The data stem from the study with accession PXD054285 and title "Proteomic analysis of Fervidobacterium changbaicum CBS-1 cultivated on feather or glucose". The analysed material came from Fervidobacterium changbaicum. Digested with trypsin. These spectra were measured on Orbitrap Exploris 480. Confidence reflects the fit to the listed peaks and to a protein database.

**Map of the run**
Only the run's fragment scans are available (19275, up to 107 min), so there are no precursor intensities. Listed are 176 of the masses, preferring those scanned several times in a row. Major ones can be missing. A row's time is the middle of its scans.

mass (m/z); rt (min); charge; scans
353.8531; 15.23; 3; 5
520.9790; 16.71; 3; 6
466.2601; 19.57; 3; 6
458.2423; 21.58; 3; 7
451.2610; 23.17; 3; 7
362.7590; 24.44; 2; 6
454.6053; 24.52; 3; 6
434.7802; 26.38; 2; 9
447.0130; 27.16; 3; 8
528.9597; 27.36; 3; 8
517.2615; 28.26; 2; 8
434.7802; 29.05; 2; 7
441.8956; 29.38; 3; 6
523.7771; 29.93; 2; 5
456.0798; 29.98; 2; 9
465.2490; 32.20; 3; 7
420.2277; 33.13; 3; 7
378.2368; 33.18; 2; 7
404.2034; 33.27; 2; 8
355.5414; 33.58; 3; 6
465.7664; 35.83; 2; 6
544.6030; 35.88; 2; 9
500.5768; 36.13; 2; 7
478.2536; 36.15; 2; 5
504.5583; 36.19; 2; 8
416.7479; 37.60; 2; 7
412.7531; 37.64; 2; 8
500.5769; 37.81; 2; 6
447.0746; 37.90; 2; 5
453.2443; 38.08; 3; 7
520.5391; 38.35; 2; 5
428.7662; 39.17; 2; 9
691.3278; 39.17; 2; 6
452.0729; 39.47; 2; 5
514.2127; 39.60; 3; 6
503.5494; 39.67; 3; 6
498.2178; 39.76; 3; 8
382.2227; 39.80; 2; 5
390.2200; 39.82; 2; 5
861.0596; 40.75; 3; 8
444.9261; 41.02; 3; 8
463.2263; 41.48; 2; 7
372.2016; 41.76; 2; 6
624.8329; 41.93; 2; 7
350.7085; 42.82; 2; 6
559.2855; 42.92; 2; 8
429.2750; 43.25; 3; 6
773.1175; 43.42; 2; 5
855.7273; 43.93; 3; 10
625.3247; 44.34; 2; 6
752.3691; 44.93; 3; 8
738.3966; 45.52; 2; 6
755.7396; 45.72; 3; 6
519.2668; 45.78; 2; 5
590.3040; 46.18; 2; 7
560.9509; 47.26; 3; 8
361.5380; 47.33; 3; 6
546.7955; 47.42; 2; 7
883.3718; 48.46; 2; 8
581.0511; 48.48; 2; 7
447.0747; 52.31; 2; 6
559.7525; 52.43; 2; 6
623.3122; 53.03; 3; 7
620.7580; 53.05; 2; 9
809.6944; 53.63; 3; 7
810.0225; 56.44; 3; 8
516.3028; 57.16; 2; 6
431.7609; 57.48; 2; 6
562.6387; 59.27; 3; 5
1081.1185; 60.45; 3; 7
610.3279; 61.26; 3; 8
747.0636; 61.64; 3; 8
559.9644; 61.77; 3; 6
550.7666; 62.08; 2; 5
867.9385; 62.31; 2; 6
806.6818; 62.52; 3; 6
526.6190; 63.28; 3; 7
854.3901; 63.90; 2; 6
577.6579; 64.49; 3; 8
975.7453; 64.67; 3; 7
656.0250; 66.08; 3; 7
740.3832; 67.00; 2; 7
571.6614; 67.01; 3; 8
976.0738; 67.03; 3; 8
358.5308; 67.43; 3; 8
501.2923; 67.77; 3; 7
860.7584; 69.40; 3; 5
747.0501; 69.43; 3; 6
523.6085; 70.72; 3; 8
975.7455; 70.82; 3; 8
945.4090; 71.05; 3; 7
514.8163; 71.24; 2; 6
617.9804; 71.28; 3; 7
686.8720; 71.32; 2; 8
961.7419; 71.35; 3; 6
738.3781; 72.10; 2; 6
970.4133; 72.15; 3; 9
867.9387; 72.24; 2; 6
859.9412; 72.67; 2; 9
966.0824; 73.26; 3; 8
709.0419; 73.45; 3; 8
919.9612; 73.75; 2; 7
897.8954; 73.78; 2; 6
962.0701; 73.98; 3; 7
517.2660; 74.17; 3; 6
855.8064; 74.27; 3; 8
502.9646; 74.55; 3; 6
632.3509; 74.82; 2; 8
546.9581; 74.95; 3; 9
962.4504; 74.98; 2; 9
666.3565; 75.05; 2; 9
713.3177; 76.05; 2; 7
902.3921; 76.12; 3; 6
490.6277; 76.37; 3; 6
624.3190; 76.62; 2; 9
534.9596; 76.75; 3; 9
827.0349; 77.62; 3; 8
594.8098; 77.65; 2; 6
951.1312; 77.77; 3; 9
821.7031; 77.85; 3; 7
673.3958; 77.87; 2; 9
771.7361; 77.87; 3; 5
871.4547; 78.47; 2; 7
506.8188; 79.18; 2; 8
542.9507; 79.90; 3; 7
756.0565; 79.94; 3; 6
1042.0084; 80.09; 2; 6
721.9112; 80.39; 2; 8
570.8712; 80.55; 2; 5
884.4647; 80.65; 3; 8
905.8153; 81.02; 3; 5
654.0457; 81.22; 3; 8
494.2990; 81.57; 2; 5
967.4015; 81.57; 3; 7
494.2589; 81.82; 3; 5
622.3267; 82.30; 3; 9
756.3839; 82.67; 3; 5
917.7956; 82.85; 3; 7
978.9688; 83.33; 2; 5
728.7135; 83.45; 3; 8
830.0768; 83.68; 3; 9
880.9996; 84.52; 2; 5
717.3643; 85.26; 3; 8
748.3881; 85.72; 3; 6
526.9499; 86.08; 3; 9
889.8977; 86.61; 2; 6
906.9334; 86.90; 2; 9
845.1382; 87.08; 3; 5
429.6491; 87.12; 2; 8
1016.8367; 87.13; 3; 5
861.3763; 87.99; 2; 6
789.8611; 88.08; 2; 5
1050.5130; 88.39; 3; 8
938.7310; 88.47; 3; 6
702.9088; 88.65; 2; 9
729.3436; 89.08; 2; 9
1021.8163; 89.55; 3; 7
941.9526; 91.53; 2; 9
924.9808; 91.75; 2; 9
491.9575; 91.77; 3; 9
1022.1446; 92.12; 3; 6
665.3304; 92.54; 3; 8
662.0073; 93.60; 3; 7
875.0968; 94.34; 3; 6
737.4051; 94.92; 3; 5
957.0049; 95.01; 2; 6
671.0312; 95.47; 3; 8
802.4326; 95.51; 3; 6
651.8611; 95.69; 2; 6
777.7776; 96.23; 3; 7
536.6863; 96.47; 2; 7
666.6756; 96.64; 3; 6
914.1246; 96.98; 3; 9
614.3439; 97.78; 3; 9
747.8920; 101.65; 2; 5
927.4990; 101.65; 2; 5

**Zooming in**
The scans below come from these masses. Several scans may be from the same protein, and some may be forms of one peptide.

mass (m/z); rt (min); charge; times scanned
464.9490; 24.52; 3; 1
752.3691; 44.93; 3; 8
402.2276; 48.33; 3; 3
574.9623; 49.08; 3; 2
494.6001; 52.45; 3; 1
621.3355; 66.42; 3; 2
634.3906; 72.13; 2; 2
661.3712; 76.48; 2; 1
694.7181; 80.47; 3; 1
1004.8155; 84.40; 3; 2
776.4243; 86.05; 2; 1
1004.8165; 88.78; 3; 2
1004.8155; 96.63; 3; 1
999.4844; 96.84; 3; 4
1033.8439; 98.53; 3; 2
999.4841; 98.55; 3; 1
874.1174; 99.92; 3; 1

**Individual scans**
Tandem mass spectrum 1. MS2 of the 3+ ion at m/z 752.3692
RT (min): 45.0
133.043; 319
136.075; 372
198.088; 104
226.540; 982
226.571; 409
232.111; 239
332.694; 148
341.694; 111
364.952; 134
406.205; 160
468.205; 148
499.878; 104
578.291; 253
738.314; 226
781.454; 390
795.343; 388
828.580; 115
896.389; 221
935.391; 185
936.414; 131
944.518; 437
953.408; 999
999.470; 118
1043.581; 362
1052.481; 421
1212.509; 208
Assignments:
406.205 → y4
578.291 → y6
738.314 → y7
795.343 → y8
896.389 → y9
953.408 → y10
1052.481 → y11
1212.509 → y12
341.694 → b6^2
781.454 → b7
944.518 → b8
1043.581 → b9
935.391 → y10-18
468.205 → y10-18^2
332.694 → b6-18^2
133.043 → C(cam) immonium
136.075 → Y immonium
Candidate peptides: {"KLQQPSVYVC(cam)VGTGC(cam)TASGSR": 0.99}

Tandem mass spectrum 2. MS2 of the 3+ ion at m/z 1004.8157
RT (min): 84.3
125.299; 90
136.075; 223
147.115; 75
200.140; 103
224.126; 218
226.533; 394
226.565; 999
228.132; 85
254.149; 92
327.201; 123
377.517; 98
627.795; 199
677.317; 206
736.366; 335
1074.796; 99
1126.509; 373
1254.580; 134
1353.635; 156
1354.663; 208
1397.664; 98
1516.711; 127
Assignments:
147.115 → y1
736.366 → y6
1126.509 → y10
1397.664 → y13
228.132 → b2
327.201 → b3
1254.580 → b11
627.795 → b11^2
1353.635 → b12
677.317 → b12^2
1516.711 → b13
200.140 → a2
136.075 → Y immonium
Candidate peptides: {"NLVEIM(ox)ASHENVYVATVSTSDPVDFMK": 0.90}

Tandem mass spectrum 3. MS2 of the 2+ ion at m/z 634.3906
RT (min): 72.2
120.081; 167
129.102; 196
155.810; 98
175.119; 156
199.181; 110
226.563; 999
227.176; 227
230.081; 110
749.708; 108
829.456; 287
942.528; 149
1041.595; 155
Assignments:
175.119 → y1
829.456 → y7
942.528 → y8
1041.595 → y9
227.176 → b2
199.181 → a2
Candidate peptides: {"LIVLNAQLEVR": 0.90}

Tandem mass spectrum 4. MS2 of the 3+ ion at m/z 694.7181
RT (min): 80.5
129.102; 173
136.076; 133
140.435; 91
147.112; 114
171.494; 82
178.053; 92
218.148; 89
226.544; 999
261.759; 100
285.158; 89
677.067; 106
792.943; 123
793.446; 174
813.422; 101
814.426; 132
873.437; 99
Assignments:
147.112 → y1
218.148 → y2
813.422 → y7
792.943 → y15^2
129.102 → a2
793.446 → y15^2 isotope
Candidate peptides: {"VGQNVTGVVTSVKPFGFFAK": 0.90}

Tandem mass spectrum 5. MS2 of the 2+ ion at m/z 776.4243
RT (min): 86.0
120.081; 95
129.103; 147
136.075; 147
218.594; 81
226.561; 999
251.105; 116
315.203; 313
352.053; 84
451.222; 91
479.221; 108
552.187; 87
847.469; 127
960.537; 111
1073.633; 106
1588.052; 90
Assignments:
315.203 → y3
847.469 → y8
960.537 → y9
1073.633 → y10
251.105 → b2
479.221 → b4
129.103 → y1-18
451.222 → a4
120.081 → F immonium
136.075 → Y immonium
Candidate peptides: {"YSVEILFSQGLPAK": 0.90}

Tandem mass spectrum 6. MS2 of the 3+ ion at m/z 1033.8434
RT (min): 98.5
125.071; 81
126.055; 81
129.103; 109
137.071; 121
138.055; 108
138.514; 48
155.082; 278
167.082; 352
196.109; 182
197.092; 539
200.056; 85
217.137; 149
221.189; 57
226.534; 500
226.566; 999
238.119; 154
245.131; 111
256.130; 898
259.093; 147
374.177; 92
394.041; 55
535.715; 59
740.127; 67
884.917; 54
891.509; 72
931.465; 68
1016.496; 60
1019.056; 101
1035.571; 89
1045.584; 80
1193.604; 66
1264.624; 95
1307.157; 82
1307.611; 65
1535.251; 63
Assignments:
931.465 → y8
1264.624 → y11
1307.157 → y25^2
245.131 → b2
374.177 → b3
217.137 → a2
Candidate peptides: {"MLELGPGDSITIDTGHVVAFDGSVNWNVR": 0.60, "anything else": 0.40}

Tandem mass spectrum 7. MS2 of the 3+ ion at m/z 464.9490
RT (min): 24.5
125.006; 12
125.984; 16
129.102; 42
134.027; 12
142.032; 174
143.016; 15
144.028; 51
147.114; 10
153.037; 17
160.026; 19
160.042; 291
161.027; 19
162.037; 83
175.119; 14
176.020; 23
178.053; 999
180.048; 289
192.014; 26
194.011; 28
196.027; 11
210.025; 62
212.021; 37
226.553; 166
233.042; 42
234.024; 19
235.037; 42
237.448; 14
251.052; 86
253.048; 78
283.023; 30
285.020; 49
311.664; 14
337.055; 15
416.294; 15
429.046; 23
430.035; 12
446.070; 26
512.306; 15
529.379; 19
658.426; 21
Assignments:
175.119 → y1
416.294 → y3
529.379 → y4
658.426 → y5
311.664 → b5^2
Candidate peptides: {"KLEHNLEILKR": 0.90}

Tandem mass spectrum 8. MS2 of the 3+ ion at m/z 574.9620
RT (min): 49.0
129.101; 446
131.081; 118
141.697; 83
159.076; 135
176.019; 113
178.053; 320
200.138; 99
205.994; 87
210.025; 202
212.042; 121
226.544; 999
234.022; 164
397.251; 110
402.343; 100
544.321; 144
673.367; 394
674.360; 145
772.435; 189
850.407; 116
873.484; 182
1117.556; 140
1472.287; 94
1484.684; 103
Assignments:
397.251 → y3
544.321 → y4
673.367 → y5
772.435 → y6
873.484 → y7
1117.556 → y9
159.076 → b2
850.407 → b8
129.101 → y1-18
131.081 → a2
Candidate peptides: {"TGTAKFDETVEFHLK": 0.99}

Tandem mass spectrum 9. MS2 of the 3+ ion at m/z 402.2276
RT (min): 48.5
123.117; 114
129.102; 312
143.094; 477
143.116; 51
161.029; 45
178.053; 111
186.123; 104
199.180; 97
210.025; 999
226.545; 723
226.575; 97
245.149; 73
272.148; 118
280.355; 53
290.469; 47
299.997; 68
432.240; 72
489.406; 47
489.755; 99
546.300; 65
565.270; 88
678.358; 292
Assignments:
565.270 → y4
678.358 → y5
432.240 → y7^2
489.755 → y8^2
546.300 → y9^2
199.180 → a2
Candidate peptides: {"LLDGKLENFR": 0.99}

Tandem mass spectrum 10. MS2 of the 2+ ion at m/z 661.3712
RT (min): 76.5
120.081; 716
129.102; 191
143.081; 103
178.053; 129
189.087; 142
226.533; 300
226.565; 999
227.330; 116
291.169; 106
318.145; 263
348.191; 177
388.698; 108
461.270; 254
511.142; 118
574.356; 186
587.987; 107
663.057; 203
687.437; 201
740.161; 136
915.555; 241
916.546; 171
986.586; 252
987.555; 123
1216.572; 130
Assignments:
291.169 → y3
348.191 → y4
461.270 → y5
574.356 → y6
687.437 → y7
915.555 → y9
986.586 → y10
189.087 → b2
129.102 → y1-18
318.145 → b3-18
120.081 → F immonium
Candidate peptides: {"STFAEVIIIGGSK": 0.99}

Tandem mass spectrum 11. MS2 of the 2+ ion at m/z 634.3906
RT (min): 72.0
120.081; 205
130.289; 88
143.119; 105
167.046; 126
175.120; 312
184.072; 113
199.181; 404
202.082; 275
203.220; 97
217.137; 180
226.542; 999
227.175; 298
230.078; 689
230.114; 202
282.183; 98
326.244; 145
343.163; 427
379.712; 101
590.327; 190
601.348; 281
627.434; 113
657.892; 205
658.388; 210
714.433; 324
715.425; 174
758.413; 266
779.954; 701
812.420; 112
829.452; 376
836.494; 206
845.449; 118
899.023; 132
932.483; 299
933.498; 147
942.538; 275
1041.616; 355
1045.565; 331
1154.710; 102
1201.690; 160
Same precursor as scan 3 and at about the same time. Recurring here: that scan's b2, y1, y7, y8 and y9.
Assignments:
175.120 → y1
829.452 → y7
942.538 → y8
1041.616 → y9
227.175 → b2
326.244 → b3
812.420 → y7-17
199.181 → a2
Candidate peptides: {"LIVLNAQLEVR": 0.98}

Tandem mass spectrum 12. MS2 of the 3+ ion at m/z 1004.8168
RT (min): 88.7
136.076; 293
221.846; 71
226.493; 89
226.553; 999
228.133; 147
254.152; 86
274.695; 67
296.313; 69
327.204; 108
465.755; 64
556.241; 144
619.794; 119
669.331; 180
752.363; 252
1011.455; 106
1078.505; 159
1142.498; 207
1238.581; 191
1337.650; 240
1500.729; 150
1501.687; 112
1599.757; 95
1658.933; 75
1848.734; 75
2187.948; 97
Assignments:
556.241 → y4
752.363 → y6
1142.498 → y10
228.133 → b2
327.204 → b3
1238.581 → b11
619.794 → b11^2
1337.650 → b12
669.331 → b12^2
1500.729 → b13
1599.757 → b14
1078.505 → y10-64
136.076 → Y immonium
Candidate peptides: {"NLVEIMASHENVYVATVSTSDPVDFM(ox)K": 0.90}

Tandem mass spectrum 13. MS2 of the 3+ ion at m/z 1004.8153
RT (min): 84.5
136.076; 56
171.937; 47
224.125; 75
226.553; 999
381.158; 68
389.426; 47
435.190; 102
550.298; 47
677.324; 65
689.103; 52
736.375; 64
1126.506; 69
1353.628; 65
Same precursor as scan 2 and at about the same time. The peaks in common include scan 2's b12, b12^2, y6 and y10.
Assignments:
736.375 → y6
1126.506 → y10
1353.628 → b12
677.324 → b12^2
136.076 → Y immonium
Candidate peptides: {"NLVEIM(ox)ASHENVYVATVSTSDPVDFMK": 0.60, "anything else": 0.40}

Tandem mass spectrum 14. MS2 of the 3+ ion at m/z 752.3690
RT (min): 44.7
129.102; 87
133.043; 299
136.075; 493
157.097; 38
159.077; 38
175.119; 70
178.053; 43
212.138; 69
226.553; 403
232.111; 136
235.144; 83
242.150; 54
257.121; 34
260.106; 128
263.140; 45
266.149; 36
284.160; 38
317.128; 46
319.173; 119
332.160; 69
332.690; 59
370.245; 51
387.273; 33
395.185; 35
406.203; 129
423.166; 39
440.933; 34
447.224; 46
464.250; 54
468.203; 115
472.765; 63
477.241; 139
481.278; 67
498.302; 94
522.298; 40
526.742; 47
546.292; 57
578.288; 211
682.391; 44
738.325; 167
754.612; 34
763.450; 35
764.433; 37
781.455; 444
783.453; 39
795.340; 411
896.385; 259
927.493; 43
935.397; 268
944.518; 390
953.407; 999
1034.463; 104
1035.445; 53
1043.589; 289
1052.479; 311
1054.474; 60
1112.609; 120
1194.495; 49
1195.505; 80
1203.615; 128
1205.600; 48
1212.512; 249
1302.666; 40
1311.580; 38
Same precursor as scan 1 and at about the same time. Shared peaks include that scan's y4, y6, y7, y8, y9, y10, y11 and y12.
Assignments:
175.119 → y1
319.173 → y3
406.203 → y4
477.241 → y5
578.288 → y6
738.325 → y7
795.340 → y8
896.385 → y9
953.407 → y10
1052.479 → y11
526.742 → y11^2
1212.512 → y12
1311.580 → y13
370.245 → b3
498.302 → b4
682.391 → b6
781.455 → b7
944.518 → b8
472.765 → b8^2
1043.589 → b9
522.298 → b9^2
1203.615 → b10
935.397 → y10-18
468.203 → y10-18^2
1034.463 → y11-18
1035.445 → y11-17
1194.495 → y12-18
481.278 → b4-17
332.690 → b6-18^2
763.450 → b7-18
764.433 → b7-17
927.493 → b8-17
464.250 → b8-17^2
129.102 → internal VG-28
157.097 → internal VG
159.077 → internal GT
232.111 → internal VC(cam)-28
235.144 → internal VY-28
242.150 → internal LQ
260.106 → internal VC(cam)
263.140 → internal VY
266.149 → internal PSV-18
284.160 → internal PSV
317.128 → internal C(cam)VG
423.166 → internal YVC(cam)
447.224 → internal PSVY
546.292 → internal PSVYV
133.043 → C(cam) immonium
136.075 → Y immonium
Candidate peptides: {"KLQQPSVYVC(cam)VGTGC(cam)TASGSR": 0.99}

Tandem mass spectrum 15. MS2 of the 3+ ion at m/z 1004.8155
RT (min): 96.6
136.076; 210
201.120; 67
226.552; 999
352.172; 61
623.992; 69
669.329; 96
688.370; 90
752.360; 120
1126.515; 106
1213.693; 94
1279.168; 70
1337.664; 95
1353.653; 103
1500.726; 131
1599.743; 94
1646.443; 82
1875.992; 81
Same precursor as scan 12, but 8 min later. The peaks in common include that scan's b12, b12^2, b13 and y6.
Assignments:
752.360 → y6
1337.664 → b12
669.329 → b12^2
1500.726 → b13
688.370 → y6-64
136.076 → Y immonium
Candidate peptides: {"NLVEIMASHENVYVATVSTSDPVDFM(ox)K": 0.60, "anything else": 0.40}

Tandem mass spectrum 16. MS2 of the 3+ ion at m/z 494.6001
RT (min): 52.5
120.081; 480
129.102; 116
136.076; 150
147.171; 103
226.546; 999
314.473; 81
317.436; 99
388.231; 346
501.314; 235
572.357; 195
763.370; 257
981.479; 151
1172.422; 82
Assignments:
388.231 → y4
501.314 → y5
572.357 → y6
763.370 → b6
981.479 → b8
120.081 → F immonium
136.076 → Y immonium
Candidate peptides: {"LDRYSQFALAAAR": 0.90}

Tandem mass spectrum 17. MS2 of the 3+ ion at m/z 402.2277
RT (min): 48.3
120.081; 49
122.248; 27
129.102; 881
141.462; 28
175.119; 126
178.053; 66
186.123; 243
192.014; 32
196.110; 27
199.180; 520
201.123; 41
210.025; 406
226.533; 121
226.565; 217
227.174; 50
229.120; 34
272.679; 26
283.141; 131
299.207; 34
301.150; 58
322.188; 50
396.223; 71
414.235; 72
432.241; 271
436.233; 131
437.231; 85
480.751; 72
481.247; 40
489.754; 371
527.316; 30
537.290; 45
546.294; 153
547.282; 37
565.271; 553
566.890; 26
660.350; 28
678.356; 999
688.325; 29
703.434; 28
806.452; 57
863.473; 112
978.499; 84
The same precursor as scan 9 and at about the same time. Recurring here: scan 9's y4, y5, y7^2, y8^2 and y9^2.
Assignments:
175.119 → y1
322.188 → y2
436.233 → y3
565.271 → y4
283.141 → y4^2
678.356 → y5
806.452 → y6
863.473 → y7
432.241 → y7^2
978.499 → y8
489.754 → y8^2
546.294 → y9^2
227.174 → b2
527.316 → b5
660.350 → y5-18
480.751 → y8-18^2
537.290 → y9-18^2
199.180 → a2
396.223 → precursor-18^3
186.123 → internal GK
201.123 → internal LD-28
229.120 → internal LD
299.207 → internal GKL
301.150 → internal DGK
414.235 → internal LDGK
120.081 → F immonium
Candidate peptides: {"LLDGKLENFR": 0.99}

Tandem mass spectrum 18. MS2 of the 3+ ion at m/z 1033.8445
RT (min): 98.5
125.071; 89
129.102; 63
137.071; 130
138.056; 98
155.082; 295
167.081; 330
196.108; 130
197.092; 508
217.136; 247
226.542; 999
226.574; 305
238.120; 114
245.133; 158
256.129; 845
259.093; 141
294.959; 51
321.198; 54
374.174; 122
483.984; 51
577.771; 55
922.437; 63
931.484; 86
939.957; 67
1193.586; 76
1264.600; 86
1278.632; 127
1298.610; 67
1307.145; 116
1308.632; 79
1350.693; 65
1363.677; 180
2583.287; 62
Assignments:
931.484 → y8
1193.586 → y10
1264.600 → y11
1363.677 → y12
1278.632 → y24^2
1307.145 → y25^2
245.133 → b2
374.174 → b3
1298.610 → y25-17^2
217.136 → a2
Candidate peptides: {"MLELGPGDSITIDTGHVVAFDGSVNWNVR": 0.90}

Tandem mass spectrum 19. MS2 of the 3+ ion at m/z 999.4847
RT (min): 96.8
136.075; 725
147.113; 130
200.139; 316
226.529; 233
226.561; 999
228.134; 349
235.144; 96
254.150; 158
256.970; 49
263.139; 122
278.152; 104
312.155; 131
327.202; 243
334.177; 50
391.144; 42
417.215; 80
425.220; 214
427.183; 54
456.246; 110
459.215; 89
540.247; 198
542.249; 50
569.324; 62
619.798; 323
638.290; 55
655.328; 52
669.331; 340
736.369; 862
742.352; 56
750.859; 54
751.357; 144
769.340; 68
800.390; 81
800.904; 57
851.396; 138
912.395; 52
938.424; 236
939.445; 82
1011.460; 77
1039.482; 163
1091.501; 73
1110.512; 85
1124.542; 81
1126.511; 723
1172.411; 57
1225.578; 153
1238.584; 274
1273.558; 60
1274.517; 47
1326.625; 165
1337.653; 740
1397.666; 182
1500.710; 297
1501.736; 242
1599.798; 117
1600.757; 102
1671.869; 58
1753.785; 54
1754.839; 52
Relative to scan 2, the neutral mass is about 15.99 Da lighter. Shared peaks include scan 2's b2, b3, y1, y6, y10 and y13. Shifted by that mass, divided by the ion's charge: scan 2's b11 to 1238.584, b11^2 to 619.798, b12 to 1337.653, b12^2 to 669.331, b13 to 1500.710.
Assignments:
147.113 → y1
278.152 → y2
425.220 → y3
540.247 → y4
736.369 → y6
851.396 → y7
938.424 → y8
1039.482 → y9
1126.511 → y10
1225.578 → y11
1326.625 → y12
1397.666 → y13
228.134 → b2
327.202 → b3
456.246 → b4
569.324 → b5
1124.542 → b10
1238.584 → b11
619.798 → b11^2
1337.653 → b12
669.331 → b12^2
1500.710 → b13
750.859 → b13^2
1599.798 → b14
800.390 → b14^2
742.352 → b13-17^2
1754.839 → b16-17
200.139 → a2
235.144 → internal VY-28
263.139 → internal VY
312.155 → internal DPV
334.177 → internal YVA
391.144 → internal STSD
427.183 → internal DPVD
136.075 → Y immonium
Candidate peptides: {"NLVEIMASHENVYVATVSTSDPVDFMK": 0.99}

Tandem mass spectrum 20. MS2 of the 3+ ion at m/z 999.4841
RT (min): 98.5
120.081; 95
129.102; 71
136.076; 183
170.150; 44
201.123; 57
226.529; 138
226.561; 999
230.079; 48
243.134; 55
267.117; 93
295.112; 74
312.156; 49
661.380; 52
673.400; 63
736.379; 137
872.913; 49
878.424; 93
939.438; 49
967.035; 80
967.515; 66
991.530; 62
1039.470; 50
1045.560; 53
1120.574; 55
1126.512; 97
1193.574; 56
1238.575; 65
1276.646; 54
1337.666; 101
Same precursor as scan 19, but 2 min later. The peaks in common include that scan's b11, b12, y6, y9 and y10.
Assignments:
736.379 → y6
1039.470 → y9
1126.512 → y10
1238.575 → b11
1337.666 → b12
129.102 → y1-18
312.156 → internal DPV
120.081 → F immonium
136.076 → Y immonium
Candidate peptides: {"NLVEIMASHENVYVATVSTSDPVDFMK": 0.60, "anything else": 0.40}

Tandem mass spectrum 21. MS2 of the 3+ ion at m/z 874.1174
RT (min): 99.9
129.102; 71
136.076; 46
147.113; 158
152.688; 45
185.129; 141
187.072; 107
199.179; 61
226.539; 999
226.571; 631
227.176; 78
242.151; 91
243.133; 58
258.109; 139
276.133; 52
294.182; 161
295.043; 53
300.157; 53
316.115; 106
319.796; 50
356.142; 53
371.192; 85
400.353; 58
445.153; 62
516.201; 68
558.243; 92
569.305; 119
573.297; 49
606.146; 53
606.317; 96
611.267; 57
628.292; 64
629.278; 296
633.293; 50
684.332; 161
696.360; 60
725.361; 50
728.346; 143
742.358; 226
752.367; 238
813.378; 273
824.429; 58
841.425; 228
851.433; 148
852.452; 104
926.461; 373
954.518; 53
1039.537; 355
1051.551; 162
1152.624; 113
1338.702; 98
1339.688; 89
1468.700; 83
Assignments:
147.113 → y1
294.182 → y2
569.305 → y4
684.332 → y5
813.378 → y6
926.461 → y7
1039.537 → y8
1152.624 → y9
1338.702 → y11
185.129 → b2
558.243 → b5
629.278 → b6
742.358 → b7
841.425 → b8
954.518 → b9
1339.688 → b13
1468.700 → b14
129.102 → y1-18
696.360 → y12-18^2
611.267 → b6-18
187.072 → internal GE
199.179 → internal IL-28
227.176 → internal IL
242.151 → internal LQ
243.133 → internal EI
258.109 → internal QE
276.133 → internal FQ
300.157 → internal GEI
316.115 → internal AED
371.192 → internal LQE
445.153 → internal AEDE
Candidate peptides: {"IAEDEAIVLQEAGEILLEDFQFK": 0.99}

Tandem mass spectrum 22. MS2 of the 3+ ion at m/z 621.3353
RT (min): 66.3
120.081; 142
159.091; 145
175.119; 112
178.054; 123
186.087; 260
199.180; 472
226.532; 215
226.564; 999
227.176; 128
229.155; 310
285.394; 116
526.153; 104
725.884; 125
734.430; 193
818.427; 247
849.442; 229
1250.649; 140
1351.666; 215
Assignments:
175.119 → y1
734.430 → y6
849.442 → y7
1250.649 → y10
1351.666 → y11
725.884 → y12^2
818.427 → y14^2
227.176 → b2
199.180 → a2
186.087 → internal GQ
120.081 → F immonium
159.091 → W immonium
Candidate peptides: {"IIGQVTTNWDFNVAKR": 0.90}

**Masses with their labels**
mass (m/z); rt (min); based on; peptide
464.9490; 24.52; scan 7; KLEHNLEILKR
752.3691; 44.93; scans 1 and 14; KLQQPSVYVC(cam)VGTGC(cam)TASGSR
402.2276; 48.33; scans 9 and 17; LLDGKLENFR
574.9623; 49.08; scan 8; TGTAKFDETVEFHLK
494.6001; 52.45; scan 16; LDRYSQFALAAAR
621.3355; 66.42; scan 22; IIGQVTTNWDFNVAKR
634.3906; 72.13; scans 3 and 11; LIVLNAQLEVR
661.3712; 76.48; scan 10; STFAEVIIIGGSK
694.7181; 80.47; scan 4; VGQNVTGVVTSVKPFGFFAK
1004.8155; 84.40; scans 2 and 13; NLVEIM(ox)ASHENVYVATVSTSDPVDFMK
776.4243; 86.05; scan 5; YSVEILFSQGLPAK
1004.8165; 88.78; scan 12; NLVEIMASHENVYVATVSTSDPVDFM(ox)K
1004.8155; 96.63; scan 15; NLVEIMASHENVYVATVSTSDPVDFM(ox)K (uncertain)
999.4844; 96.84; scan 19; NLVEIMASHENVYVATVSTSDPVDFMK
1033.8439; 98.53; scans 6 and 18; MLELGPGDSITIDTGHVVAFDGSVNWNVR
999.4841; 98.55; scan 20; NLVEIMASHENVYVATVSTSDPVDFMK (uncertain)
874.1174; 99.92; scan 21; IAEDEAIVLQEAGEILLEDFQFK